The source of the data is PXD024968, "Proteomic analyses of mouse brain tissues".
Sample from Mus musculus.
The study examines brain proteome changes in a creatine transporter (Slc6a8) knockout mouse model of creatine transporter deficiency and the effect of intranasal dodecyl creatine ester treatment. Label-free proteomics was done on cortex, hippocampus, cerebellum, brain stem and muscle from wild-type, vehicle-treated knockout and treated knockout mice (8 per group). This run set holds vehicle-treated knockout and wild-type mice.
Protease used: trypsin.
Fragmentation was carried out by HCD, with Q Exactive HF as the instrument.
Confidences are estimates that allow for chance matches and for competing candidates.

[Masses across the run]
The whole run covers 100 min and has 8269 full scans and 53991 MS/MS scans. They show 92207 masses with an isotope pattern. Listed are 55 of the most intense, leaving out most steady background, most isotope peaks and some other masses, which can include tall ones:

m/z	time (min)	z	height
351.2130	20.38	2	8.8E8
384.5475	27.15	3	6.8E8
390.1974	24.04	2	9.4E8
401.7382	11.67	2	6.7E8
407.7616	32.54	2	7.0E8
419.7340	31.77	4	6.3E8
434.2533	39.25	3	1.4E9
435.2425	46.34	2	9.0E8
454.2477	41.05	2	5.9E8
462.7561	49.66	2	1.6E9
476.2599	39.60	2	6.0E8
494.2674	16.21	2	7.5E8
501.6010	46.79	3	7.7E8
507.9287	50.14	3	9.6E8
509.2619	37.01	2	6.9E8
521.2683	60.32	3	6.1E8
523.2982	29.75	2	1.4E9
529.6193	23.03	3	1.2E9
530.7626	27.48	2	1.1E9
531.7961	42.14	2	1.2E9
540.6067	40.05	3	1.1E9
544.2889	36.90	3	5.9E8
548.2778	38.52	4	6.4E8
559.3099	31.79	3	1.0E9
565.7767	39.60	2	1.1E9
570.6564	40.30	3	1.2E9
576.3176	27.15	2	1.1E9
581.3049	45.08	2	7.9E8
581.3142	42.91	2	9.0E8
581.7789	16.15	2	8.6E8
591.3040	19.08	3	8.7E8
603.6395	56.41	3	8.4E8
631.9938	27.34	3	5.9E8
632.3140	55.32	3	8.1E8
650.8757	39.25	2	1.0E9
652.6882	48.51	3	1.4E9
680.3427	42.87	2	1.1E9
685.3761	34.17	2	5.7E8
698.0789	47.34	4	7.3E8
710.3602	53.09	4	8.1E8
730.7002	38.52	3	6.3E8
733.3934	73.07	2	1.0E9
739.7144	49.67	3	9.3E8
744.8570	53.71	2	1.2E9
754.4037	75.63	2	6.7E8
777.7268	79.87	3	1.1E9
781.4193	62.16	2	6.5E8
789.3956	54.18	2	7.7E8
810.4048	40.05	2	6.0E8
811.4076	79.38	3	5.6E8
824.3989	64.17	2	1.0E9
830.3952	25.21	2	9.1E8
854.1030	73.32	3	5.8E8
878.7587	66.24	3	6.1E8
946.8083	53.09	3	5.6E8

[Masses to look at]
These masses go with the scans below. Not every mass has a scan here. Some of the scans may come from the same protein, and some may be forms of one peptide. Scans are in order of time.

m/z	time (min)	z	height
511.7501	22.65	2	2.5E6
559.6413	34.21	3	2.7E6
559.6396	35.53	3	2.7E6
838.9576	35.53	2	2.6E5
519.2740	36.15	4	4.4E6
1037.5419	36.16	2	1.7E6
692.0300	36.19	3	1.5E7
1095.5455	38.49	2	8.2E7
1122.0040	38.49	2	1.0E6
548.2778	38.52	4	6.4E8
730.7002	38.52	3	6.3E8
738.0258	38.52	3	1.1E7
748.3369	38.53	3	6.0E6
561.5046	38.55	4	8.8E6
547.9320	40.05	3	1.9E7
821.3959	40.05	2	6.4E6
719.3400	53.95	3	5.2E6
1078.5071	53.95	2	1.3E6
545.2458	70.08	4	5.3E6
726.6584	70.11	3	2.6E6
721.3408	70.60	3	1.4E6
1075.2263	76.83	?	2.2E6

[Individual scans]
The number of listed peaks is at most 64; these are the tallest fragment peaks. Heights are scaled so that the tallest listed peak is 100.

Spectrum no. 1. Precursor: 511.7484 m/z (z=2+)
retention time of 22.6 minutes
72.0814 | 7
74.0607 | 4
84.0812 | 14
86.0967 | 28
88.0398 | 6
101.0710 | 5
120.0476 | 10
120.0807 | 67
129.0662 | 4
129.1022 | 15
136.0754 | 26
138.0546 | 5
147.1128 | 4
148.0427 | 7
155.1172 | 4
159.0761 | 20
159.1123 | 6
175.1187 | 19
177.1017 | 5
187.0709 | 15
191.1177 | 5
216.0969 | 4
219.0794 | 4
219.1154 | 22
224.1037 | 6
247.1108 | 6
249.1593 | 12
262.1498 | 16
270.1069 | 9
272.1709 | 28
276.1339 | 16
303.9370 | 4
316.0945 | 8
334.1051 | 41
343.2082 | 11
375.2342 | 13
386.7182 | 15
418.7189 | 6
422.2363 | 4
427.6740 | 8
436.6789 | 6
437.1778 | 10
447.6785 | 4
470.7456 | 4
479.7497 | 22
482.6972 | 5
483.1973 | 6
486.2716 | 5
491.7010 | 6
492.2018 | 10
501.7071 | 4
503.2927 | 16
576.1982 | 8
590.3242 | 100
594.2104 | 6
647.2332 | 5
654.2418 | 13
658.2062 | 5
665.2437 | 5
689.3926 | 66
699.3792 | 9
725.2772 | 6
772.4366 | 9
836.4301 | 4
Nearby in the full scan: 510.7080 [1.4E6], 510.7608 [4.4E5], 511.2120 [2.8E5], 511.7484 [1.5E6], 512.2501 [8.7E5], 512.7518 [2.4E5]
Annotation:
| m/z | ion |
|---|---|
| 175.1187 | y1 +R |
| 262.1498 | y2 +S |
| 375.2342 | y3 +L |
| 503.2927 | y4 +Q |
| 590.3242 | y5 +S |
| 689.3926 | y6 +V |
| 836.4301 | y7 +M[Oxidation] |
| 418.7189 | y7++ |
| 187.0709 | b2 +DA |
| 334.1051 | b3 +M[Oxidation] |
| 386.7182 | y7-CH4SO++ |
| 270.1069 | b3-CH4SO |
| 316.0945 | b3-H2O |
| 88.0398 | a1 |
| 159.0761 | a2 |
| 479.7497 | p-CH4SO++ |
| 216.0969 | int. SQ |
| 219.0794 | int. AM[Oxidation] |
| 219.1154 | int. M[Oxidation]V-CO |
| 247.1108 | int. M[Oxidation]V |
| 72.0814 | V immonium |
| 86.0967 | L/I immonium |
| 101.0710 | Q immonium |
Candidate: DAM[Oxidation]VSQLSR
Match confidence: 99%

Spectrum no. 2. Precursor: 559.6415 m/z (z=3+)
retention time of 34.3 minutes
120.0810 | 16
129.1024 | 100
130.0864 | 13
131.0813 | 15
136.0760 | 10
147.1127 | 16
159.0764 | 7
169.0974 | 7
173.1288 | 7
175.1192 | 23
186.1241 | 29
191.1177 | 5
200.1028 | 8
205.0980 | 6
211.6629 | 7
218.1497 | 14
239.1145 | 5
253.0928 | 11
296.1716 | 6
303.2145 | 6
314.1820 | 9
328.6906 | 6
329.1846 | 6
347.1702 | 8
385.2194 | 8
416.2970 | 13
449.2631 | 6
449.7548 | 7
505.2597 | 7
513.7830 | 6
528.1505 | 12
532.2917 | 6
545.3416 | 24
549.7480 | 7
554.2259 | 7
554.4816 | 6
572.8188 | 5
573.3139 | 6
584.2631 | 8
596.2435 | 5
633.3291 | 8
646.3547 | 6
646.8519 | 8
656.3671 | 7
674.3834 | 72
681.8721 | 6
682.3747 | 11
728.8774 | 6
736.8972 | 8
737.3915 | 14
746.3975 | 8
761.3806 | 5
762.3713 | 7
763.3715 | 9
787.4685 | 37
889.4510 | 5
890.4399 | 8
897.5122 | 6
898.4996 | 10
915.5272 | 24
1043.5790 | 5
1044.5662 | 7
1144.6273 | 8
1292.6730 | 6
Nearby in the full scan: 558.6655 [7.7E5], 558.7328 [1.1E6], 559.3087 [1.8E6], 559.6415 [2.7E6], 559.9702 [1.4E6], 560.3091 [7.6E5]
Annotation:
| m/z | ion |
|---|---|
| 175.1192 | y1 +R |
| 303.2145 | y2 +K |
| 416.2970 | y3 +L |
| 545.3416 | y4 +E |
| 674.3834 | y5 +E |
| 787.4685 | y6 +I |
| 915.5272 | y7 +Q |
| 1043.5790 | y8 +Q |
| 1144.6273 | y9 +T |
| 572.8188 | y9++ |
| 646.3547 | y10++ +F |
| 681.8721 | y11++ +A |
| 186.1241 | b2 +GK |
| 314.1820 | b3 +Q |
| 385.2194 | b4 +A |
| 532.2917 | b5 +F |
| 633.3291 | b6 +T |
| 889.4510 | b8 +QQ |
| 656.3671 | y5-H2O |
| 328.6906 | y5-H2O++ |
| 329.1846 | y5-NH3++ |
| 897.5122 | y7-H2O |
| 898.4996 | y7-NH3 |
| 449.2631 | y7-H2O++ |
| 449.7548 | y7-NH3++ |
| 513.7830 | y8-NH3++ |
| 736.8972 | y12-H2O++ |
| 737.3915 | y12-NH3++ |
| 169.0974 | b2-NH3 |
| 296.1716 | b3-H2O |
| 200.1028 | int. QA |
| 347.1702 | int. QAF |
| 120.0810 | F immonium |
| 646.8519 | y10++ isotope |
| 682.3747 | y11++ isotope |
Candidate: GKQAFTQQIEELKR with an M+1 precursor
Match confidence: 85%

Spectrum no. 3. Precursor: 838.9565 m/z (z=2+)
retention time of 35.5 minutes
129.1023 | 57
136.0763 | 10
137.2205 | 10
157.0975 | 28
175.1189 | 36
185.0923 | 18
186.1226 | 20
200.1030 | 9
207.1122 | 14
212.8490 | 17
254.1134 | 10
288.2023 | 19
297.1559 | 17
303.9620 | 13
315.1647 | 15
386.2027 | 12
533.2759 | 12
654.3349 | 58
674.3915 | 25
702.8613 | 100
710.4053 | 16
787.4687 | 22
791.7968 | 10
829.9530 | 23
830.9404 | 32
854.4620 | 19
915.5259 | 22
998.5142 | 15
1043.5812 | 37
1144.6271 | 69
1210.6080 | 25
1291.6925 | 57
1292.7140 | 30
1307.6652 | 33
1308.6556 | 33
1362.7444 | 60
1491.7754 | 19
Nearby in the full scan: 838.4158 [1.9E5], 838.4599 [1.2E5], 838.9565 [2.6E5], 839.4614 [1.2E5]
Annotation:
| m/z | ion |
|---|---|
| 175.1189 | y1 +R |
| 674.3915 | y5 |
| 787.4687 | y6 +I |
| 915.5259 | y7 +Q |
| 1043.5812 | y8 +Q |
| 1144.6271 | y9 +T |
| 1291.6925 | y10 +F |
| 1362.7444 | y11 +A |
| 1491.7754 | y12 +Q[Deamidated] |
| 186.1226 | b2 +GK |
| 315.1647 | b3 +Q[Deamidated] |
| 386.2027 | b4 +A |
| 533.2759 | b5 +F |
| 297.1559 | b3-H2O |
| 829.9530 | p-H2O++ |
Candidate: GKQ[Deamidated]AFTQQIEELKR
Match confidence: 99%

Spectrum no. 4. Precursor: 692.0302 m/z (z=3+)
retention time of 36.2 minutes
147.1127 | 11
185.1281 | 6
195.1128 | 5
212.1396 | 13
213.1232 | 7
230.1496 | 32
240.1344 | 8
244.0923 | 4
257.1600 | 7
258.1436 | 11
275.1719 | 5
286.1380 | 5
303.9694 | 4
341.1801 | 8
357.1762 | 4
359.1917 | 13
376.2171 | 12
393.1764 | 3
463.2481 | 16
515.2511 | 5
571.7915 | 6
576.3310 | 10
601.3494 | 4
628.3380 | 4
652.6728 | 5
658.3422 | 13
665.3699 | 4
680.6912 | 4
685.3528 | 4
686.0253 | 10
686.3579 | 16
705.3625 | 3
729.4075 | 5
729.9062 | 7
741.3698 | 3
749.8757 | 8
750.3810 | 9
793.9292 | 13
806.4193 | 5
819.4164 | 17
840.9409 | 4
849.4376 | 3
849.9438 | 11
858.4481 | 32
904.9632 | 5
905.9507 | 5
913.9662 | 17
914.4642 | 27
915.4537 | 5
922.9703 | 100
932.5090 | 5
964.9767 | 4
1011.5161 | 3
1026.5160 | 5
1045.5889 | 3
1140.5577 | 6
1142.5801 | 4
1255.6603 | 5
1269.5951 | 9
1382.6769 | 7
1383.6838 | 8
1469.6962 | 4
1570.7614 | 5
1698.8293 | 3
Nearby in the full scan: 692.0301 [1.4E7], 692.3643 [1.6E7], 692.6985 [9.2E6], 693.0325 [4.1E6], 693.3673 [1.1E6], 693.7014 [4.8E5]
Annotation:
| m/z | ion |
|---|---|
| 147.1127 | y1 +K |
| 275.1719 | y2 +Q |
| 376.2171 | y3 +T |
| 463.2481 | y4 +S |
| 576.3310 | y5 +L |
| 819.4164 | y7 +NE |
| 932.5090 | y8 +I |
| 1045.5889 | y9 +L |
| 601.3494 | y10++ +R |
| 665.3699 | y11++ +Q |
| 729.4075 | y12++ +Q |
| 793.9292 | y13++ +E |
| 858.4481 | y14++ +E |
| 922.9703 | y15++ +E |
| 658.3422 | y16+++ +K |
| 230.1496 | b2 +TK |
| 359.1917 | b3 +E |
| 515.2511 | b8++ |
| 1142.5801 | b9 +L |
| 571.7915 | b9++ |
| 1255.6603 | b10 +I |
| 628.3380 | b10++ |
| 685.3528 | b11++ +N |
| 749.8757 | b12++ +E |
| 806.4193 | b13++ +L |
| 849.9438 | b14++ +S |
| 257.1600 | y2-H2O |
| 258.1436 | y2-NH3 |
| 849.4376 | y14-H2O++ |
| 913.9662 | y15-H2O++ |
| 914.4642 | y15-NH3++ |
| 212.1396 | b2-H2O |
| 213.1232 | b2-NH3 |
| 341.1801 | b3-H2O |
| 741.3698 | b12-NH3++ |
| 840.9409 | b14-H2O++ |
| 686.0253 | p-H2O+++ |
| 686.3579 | p-NH3+++ |
| 244.0923 | int. NE |
| 357.1762 | int. INE |
| 729.9062 | y12++ isotope |
| 750.3810 | b12++ isotope |
Candidate: TKEEEQQRLINELSTQK
Match confidence: 99%

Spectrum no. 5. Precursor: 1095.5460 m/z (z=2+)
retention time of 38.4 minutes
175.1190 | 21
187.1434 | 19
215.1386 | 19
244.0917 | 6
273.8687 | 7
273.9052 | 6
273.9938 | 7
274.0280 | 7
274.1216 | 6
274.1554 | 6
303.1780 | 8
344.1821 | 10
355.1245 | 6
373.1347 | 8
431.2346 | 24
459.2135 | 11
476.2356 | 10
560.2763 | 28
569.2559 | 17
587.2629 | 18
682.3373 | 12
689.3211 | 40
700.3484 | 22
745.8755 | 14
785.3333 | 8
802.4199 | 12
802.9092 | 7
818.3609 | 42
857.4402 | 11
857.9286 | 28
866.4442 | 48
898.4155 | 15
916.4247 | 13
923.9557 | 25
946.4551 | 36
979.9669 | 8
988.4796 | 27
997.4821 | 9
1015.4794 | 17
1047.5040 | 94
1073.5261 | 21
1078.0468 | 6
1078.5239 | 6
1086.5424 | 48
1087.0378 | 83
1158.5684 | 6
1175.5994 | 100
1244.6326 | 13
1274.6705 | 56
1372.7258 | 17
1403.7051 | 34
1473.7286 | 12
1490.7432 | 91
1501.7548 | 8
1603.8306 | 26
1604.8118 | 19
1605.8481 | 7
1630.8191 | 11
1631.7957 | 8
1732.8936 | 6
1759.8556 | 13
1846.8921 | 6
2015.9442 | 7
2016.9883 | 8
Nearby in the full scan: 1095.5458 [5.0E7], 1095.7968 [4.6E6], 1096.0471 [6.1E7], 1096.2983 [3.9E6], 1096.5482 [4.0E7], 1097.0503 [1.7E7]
Annotation:
| m/z | ion |
|---|---|
| 175.1190 | y1 +R |
| 303.1780 | y2 +Q |
| 431.2346 | y3 +Q |
| 560.2763 | y4 +E |
| 689.3211 | y5 +E |
| 818.3609 | y6 +E |
| 946.4551 | y7 +K |
| 1047.5040 | y8 +T |
| 1175.5994 | y9 +K |
| 1274.6705 | y10 +V |
| 1403.7051 | y11 +E |
| 1490.7432 | y12 +S |
| 745.8755 | y12++ |
| 1603.8306 | y13 +L |
| 802.4199 | y13++ |
| 866.4442 | y14++ +Q |
| 1846.8921 | y15 +D |
| 923.9557 | y15++ |
| 988.4796 | y16++ +E |
| 215.1386 | b2 +TL |
| 344.1821 | b3 +E |
| 459.2135 | b4 +D |
| 587.2629 | b5 +Q |
| 700.3484 | b6 +L |
| 916.4247 | b8 +SE |
| 1015.4794 | b9 +V |
| 1244.6326 | b11 +KT |
| 1372.7258 | b12 +K |
| 1501.7548 | b13 +E |
| 1630.8191 | b14 +E |
| 1759.8556 | b15 +E |
| 1158.5684 | y9-NH3 |
| 1473.7286 | y12-NH3 |
| 857.4402 | y14-H2O++ |
| 857.9286 | y14-NH3++ |
| 979.9669 | y16-NH3++ |
| 569.2559 | b5-H2O |
| 682.3373 | b6-H2O |
| 898.4155 | b8-H2O |
| 997.4821 | b9-H2O |
| 187.1434 | a2 |
| 1086.5424 | p-H2O++ |
| 1087.0378 | p-NH3++ |
| 244.0917 | int. DQ |
| 355.1245 | int. EDQ-H2O |
| 373.1347 | int. EDQ |
Candidate: TLEDQLSEVKTKEEEQQR
Match confidence: 99%

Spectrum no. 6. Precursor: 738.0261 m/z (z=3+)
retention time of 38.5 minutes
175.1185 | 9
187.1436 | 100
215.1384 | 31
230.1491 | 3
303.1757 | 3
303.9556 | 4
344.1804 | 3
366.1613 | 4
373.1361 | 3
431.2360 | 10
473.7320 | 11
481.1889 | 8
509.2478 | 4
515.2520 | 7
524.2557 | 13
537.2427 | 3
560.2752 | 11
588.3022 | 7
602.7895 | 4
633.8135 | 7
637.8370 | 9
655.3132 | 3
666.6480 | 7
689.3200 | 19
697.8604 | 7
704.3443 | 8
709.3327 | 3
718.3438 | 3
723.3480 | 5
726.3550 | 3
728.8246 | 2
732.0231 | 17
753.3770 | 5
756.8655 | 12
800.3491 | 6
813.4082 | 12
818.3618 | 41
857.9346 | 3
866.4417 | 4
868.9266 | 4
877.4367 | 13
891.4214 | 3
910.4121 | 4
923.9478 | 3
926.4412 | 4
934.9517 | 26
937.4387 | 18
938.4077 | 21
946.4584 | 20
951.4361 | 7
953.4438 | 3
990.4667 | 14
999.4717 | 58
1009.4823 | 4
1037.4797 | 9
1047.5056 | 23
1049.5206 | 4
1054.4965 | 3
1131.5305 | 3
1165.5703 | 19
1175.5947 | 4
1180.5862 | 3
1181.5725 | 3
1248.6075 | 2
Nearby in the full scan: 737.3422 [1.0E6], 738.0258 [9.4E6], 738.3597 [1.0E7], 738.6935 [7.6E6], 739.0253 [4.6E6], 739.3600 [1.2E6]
Relative to scan 5, this peptide measures about 21.98 Da heavier. Recurring here: that scan's y2, y3, y4, y5, y6, y7, y8 and y9. Moved by the same mass, divided by the ion's charge: scan 5's b8 to 938.4077, b9 to 1037.4797, y12++ to 756.8655, y13++ to 813.4082, y14++ to 877.4367.
Annotation:
| m/z | ion |
|---|---|
| 175.1185 | y1 +R |
| 303.1757 | y2 +Q |
| 431.2360 | y3 +Q |
| 560.2752 | y4 +E |
| 689.3200 | y5 +E |
| 818.3618 | y6 +E |
| 946.4584 | y7 +K |
| 473.7320 | y7++ |
| 1047.5056 | y8 +T |
| 524.2557 | y8++ |
| 1175.5947 | y9 +K |
| 588.3022 | y9++ |
| 637.8370 | y10++ +V |
| 756.8655 | y12++ +SE[Cation:Na] |
| 813.4082 | y13++ +L |
| 877.4367 | y14++ +Q |
| 934.9517 | y15++ +D |
| 999.4717 | y16++ +E |
| 666.6480 | y16+++ |
| 215.1384 | b2 +TL |
| 344.1804 | b3 +E |
| 938.4077 | b8 |
| 1037.4797 | b9 +V |
| 1165.5703 | b10 +K |
| 633.8135 | b11++ +T |
| 697.8604 | b12++ +K |
| 891.4214 | b15++ +EEE |
| 800.3491 | y6-H2O |
| 515.2520 | y8-H2O++ |
| 704.3443 | y11-H2O++ |
| 868.9266 | y14-NH3++ |
| 926.4412 | y15-NH3++ |
| 990.4667 | y16-H2O++ |
| 1248.6075 | b11-H2O |
| 753.3770 | b13-H2O++ |
| 187.1436 | a2 |
| 910.4121 | a8 |
| 1009.4823 | a9 |
| 732.0231 | p-H2O+++ |
| 230.1491 | int. KT |
| 373.1361 | int. EDQ |
Candidate: TLEDQLSEVKTKEEEQQR with a sodium ion in place of a proton (+21.982 Da); the site is not settled
Match confidence: 90%

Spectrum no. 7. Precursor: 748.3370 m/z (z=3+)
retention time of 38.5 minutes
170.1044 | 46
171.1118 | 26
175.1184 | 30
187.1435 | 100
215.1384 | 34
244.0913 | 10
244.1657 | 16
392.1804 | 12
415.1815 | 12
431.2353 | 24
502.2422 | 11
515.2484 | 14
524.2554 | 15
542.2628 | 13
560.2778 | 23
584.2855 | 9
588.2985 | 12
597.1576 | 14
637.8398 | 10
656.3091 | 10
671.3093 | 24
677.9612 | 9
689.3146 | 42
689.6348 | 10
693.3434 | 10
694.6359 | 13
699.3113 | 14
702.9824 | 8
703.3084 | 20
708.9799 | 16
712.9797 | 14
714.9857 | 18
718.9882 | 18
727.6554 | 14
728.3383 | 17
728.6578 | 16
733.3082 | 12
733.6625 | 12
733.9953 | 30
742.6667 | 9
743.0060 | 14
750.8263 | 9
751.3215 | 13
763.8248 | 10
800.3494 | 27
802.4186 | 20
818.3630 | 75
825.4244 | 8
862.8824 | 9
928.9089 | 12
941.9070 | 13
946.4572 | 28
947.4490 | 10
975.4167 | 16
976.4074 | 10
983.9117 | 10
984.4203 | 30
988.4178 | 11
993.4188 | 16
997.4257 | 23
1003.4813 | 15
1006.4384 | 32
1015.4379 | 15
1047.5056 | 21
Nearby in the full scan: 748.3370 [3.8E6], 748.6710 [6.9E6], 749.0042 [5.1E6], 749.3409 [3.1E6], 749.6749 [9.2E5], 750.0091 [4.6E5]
Against scan 5, this peptide measures about 52.91 Da heavier. Shared peaks include that scan's y1, y3, y4, y5, y6, y7, y8 and y13++.
Annotation:
| m/z | ion |
|---|---|
| 175.1184 | y1 +R |
| 431.2353 | y3 +QQ |
| 560.2778 | y4 +E |
| 689.3146 | y5 +E |
| 818.3630 | y6 +E |
| 946.4572 | y7 +K |
| 1047.5056 | y8 +T |
| 524.2554 | y8++ |
| 588.2985 | y9++ +K |
| 637.8398 | y10++ +V |
| 802.4186 | y13++ +LSE |
| 215.1384 | b2 +TL |
| 542.2628 | y4-H2O |
| 671.3093 | y5-H2O |
| 800.3494 | y6-H2O |
| 515.2484 | y8-H2O++ |
| 187.1435 | a2 |
| 742.6667 | p-NH3+++ |
| 244.0913 | int. DQ |
| 743.0060 | p-NH3+++ isotope |
Candidate: TLEDQLSEVKTKEEEQQR plus an iron(III) ion in place of three protons (+52.911 Da), site not determined
Match confidence: 90%

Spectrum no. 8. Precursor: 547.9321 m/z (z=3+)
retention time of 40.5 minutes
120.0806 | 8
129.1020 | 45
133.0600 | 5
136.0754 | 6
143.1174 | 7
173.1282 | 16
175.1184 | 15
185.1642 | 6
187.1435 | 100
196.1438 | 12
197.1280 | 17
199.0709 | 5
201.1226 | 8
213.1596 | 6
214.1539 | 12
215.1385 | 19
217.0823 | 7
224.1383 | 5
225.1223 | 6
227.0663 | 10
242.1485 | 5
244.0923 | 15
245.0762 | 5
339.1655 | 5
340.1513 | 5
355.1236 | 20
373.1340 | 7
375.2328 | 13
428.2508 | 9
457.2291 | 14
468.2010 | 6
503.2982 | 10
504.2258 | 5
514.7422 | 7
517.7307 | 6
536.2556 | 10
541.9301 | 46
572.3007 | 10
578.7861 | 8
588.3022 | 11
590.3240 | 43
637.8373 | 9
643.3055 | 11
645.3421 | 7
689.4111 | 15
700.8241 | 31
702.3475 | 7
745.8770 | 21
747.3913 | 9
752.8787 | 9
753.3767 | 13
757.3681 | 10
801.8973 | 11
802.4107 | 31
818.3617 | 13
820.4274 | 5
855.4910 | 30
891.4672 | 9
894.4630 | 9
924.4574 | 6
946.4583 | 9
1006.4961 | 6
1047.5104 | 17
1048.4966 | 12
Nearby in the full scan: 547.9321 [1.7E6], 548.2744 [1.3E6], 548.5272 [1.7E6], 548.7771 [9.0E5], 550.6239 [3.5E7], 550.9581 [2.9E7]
Compared with scan 1, the neutral mass is about 619.29 Da heavier. The peaks in common include that scan's y1, y3 and y5.
Annotation:
| m/z | ion |
|---|---|
| 175.1184 | y1 +R |
| 375.2328 | y3 +LS |
| 590.3240 | y5 +SQ |
| 820.4274 | y7 +MV |
| 891.4672 | y8 +A |
| 514.7422 | y9++ +D[Cation:Na] |
| 578.7861 | y10++ +K |
| 643.3055 | y11++ +E |
| 700.8241 | y12++ +D |
| 757.3681 | y13++ +L |
| 242.1485 | b2 +QL |
| 224.1383 | b2-H2O |
| 225.1223 | b2-NH3 |
| 339.1655 | b3-H2O |
| 340.1513 | b3-NH3 |
| 468.2010 | b4-H2O |
| 517.7307 | b9-H2O++ |
| 214.1539 | a2 |
| 541.9301 | p-H2O+++ |
| 428.2508 | int. VSQL |
Candidate: QLDEKDAMVSQLSR with a sodium ion in place of a proton (+21.982 Da); the site is not settled
Match confidence: 90%

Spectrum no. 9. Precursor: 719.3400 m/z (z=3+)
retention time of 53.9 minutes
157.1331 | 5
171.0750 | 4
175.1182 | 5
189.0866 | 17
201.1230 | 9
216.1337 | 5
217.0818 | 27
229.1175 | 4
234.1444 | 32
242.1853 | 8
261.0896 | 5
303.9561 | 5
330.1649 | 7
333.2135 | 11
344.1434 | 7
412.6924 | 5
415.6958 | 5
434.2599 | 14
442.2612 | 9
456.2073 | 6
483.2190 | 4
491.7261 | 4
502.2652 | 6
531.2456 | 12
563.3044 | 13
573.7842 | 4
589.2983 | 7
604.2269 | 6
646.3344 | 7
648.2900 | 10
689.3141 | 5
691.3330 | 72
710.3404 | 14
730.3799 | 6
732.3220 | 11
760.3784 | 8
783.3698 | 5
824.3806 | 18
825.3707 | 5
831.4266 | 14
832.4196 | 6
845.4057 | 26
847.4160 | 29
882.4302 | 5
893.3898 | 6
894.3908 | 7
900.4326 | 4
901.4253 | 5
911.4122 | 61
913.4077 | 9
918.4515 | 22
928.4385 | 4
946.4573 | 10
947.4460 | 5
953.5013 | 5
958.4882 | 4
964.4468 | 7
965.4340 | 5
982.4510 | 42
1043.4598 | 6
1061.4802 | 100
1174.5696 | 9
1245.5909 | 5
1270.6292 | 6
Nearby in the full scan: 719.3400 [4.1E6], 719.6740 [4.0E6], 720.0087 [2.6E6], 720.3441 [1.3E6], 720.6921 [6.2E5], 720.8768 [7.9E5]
Annotation:
| m/z | ion |
|---|---|
| 234.1444 | y2 +SK |
| 333.2135 | y3 +V |
| 434.2599 | y4 +T |
| 563.3044 | y5 +E |
| 710.3404 | y6 +M[Oxidation] |
| 824.3806 | y7 +N |
| 412.6924 | y7++ |
| 911.4122 | y8 +S |
| 456.2073 | y8++ |
| 982.4510 | y9 +A |
| 491.7261 | y9++ |
| 217.0818 | b2 +SE |
| 330.1649 | b3 +L |
| 589.2983 | b5 +KM |
| 831.4266 | b7 +EI |
| 946.4573 | b8 +D |
| 1061.4802 | b9 +D |
| 531.2456 | b9++ |
| 1174.5696 | b10 +L |
| 1245.5909 | b11 +A |
| 216.1337 | y2-H2O |
| 760.3784 | y7-CH4SO |
| 847.4160 | y8-CH4SO |
| 893.3898 | y8-H2O |
| 894.3908 | y8-NH3 |
| 918.4515 | y9-CH4SO |
| 964.4468 | y9-H2O |
| 965.4340 | y9-NH3 |
| 483.2190 | y9-NH3++ |
| 928.4385 | b8-H2O |
| 1043.4598 | b9-H2O |
| 189.0866 | a2 |
| 201.1230 | int. TV |
| 229.1175 | int. ID |
| 242.1853 | int. LK |
| 261.0896 | int. ME |
| 344.1434 | int. IDD |
| 502.2652 | int. ELKM |
Candidate: SELKMEIDDLASNM[Oxidation]ETVSK
Match confidence: 99%

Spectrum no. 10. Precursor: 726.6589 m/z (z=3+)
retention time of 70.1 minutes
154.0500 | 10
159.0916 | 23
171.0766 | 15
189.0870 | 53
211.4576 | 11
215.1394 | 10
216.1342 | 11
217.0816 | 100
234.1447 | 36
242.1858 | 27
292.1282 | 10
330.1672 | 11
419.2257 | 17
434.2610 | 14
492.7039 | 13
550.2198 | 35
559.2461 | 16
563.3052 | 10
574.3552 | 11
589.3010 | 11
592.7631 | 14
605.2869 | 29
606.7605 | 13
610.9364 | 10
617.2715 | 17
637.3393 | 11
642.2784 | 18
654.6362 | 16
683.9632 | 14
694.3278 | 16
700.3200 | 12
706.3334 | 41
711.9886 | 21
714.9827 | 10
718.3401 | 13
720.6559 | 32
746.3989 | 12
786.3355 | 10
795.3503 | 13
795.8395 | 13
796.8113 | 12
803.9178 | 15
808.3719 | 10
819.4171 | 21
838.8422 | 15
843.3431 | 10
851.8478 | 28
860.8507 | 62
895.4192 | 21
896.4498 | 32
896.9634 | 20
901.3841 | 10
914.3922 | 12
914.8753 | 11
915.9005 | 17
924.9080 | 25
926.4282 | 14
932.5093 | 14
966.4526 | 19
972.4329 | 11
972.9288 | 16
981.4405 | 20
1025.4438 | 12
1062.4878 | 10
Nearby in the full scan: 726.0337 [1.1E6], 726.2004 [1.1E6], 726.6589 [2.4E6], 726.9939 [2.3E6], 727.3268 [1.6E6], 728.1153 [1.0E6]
Relative to scan 9, the neutral mass is about 21.96 Da heavier. Recurring here: scan 9's b2, b3, b5, y2, y4 and y5.
Annotation:
| m/z | ion |
|---|---|
| 234.1447 | y2 +SK |
| 434.2610 | y4 +TV |
| 563.3052 | y5 +E |
| 808.3719 | y7 +NM |
| 895.4192 | y8 +S |
| 966.4526 | y9 +A |
| 795.3503 | y14++ |
| 860.8507 | y15++ +M |
| 924.9080 | y16++ +K |
| 981.4405 | y17++ +L |
| 654.6362 | y17+++ |
| 217.0816 | b2 +SE |
| 330.1672 | b3 +L |
| 589.3010 | b5 +KM |
| 718.3401 | b6 +E |
| 492.7039 | b8++ +ID[Cation:Ca] |
| 550.2198 | b9++ +D |
| 606.7605 | b10++ +L |
| 642.2784 | b11++ +A |
| 972.9288 | b17++ |
| 216.1342 | y2-H2O |
| 786.3355 | y14-H2O++ |
| 851.8478 | y15-H2O++ |
| 915.9005 | y16-H2O++ |
| 972.4329 | y17-H2O++ |
| 700.3200 | b6-H2O |
| 914.3922 | b16-H2O++ |
| 914.8753 | b16-NH3++ |
| 189.0870 | a2 |
| 720.6559 | p-H2O+++ |
| 242.1858 | int. LK |
Candidate: SELKMEIDDLASNMETVSK with a calcium ion in place of two protons (+37.947 Da) (unlocalised)
Match confidence: 90%

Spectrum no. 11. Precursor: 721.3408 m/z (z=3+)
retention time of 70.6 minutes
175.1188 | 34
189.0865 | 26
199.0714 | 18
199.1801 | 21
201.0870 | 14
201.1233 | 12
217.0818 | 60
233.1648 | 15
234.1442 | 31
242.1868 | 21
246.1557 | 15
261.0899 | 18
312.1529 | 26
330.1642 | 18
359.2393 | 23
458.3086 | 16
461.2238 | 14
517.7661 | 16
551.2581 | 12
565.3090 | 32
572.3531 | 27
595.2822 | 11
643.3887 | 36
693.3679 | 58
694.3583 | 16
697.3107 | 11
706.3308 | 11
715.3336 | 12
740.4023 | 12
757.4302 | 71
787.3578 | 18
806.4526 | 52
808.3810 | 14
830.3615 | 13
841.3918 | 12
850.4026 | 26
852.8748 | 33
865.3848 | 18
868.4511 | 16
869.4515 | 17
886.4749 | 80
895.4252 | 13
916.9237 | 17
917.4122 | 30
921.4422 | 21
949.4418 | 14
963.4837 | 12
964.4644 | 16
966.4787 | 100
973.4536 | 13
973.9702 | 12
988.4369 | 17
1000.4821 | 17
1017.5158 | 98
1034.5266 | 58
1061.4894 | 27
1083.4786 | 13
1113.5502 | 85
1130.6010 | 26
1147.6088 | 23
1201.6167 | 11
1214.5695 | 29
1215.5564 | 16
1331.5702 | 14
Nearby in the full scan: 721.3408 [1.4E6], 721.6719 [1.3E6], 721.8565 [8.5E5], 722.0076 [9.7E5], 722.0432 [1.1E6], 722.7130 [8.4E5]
Annotation: nothing assigned
Candidate: no reliable match

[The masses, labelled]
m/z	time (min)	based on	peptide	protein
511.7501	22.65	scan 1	DAM[Oxidation]VSQLSR	Myh4
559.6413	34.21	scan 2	GKQAFTQQIEELKR with an M+1 precursor	Myh4 (or a close relative)
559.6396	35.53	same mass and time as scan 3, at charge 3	GKQ[Deamidated]AFTQQIEELKR	Myh4 (or a close relative)
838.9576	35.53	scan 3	GKQ[Deamidated]AFTQQIEELKR	Myh4 (or a close relative)
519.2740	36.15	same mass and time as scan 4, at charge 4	TKEEEQQRLINELSTQK	Myh4
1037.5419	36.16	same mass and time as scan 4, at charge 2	TKEEEQQRLINELSTQK	Myh4
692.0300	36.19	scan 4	TKEEEQQRLINELSTQK	Myh4
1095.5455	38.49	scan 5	TLEDQLSEVKTKEEEQQR	Myh4
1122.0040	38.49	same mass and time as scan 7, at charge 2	TLEDQLSEVKTKEEEQQR and an iron(III) ion in place of three protons (+52.911 Da), position not fixed by the fragments	Myh4
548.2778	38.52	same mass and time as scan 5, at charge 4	TLEDQLSEVKTKEEEQQR	Myh4
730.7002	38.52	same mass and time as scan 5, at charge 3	TLEDQLSEVKTKEEEQQR	Myh4
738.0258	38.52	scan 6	TLEDQLSEVKTKEEEQQR and a sodium ion in place of a proton (+21.982 Da), position not fixed by the fragments	Myh4
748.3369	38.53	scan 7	TLEDQLSEVKTKEEEQQR and an iron(III) ion in place of three protons (+52.911 Da), position not fixed by the fragments	Myh4
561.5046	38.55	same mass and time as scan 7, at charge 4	TLEDQLSEVKTKEEEQQR with an iron(III) ion in place of three protons (+52.911 Da) (unlocalised)	Myh4
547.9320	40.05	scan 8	QLDEKDAMVSQLSR, carrying a sodium ion in place of a proton (+21.982 Da) at an undetermined site	Myh4
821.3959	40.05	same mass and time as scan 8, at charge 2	QLDEKDAMVSQLSR with a sodium ion in place of a proton (+21.982 Da) (unlocalised)	Myh4
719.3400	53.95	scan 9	SELKMEIDDLASNM[Oxidation]ETVSK	Myh4
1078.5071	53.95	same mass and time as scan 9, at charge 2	SELKMEIDDLASNM[Oxidation]ETVSK	Myh4
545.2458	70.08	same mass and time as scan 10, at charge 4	SELKMEIDDLASNMETVSK plus a calcium ion in place of two protons (+37.947 Da), site not determined	Myh4
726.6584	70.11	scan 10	SELKMEIDDLASNMETVSK, carrying a calcium ion in place of two protons (+37.947 Da) at an undetermined site	Myh4
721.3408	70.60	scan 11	unlabelled	-
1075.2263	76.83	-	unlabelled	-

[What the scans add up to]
- Scans 1, 2, 3, 4, 5, 6, 7, 8, 9 and 10: 6 peptides of Myosin-4 (Myh4, Q5SX39). These scans cover residues 1226-1244, 1255-1281 and 1294-1321 of its 1939 residues. 1 of the peptides could also come from a close relative.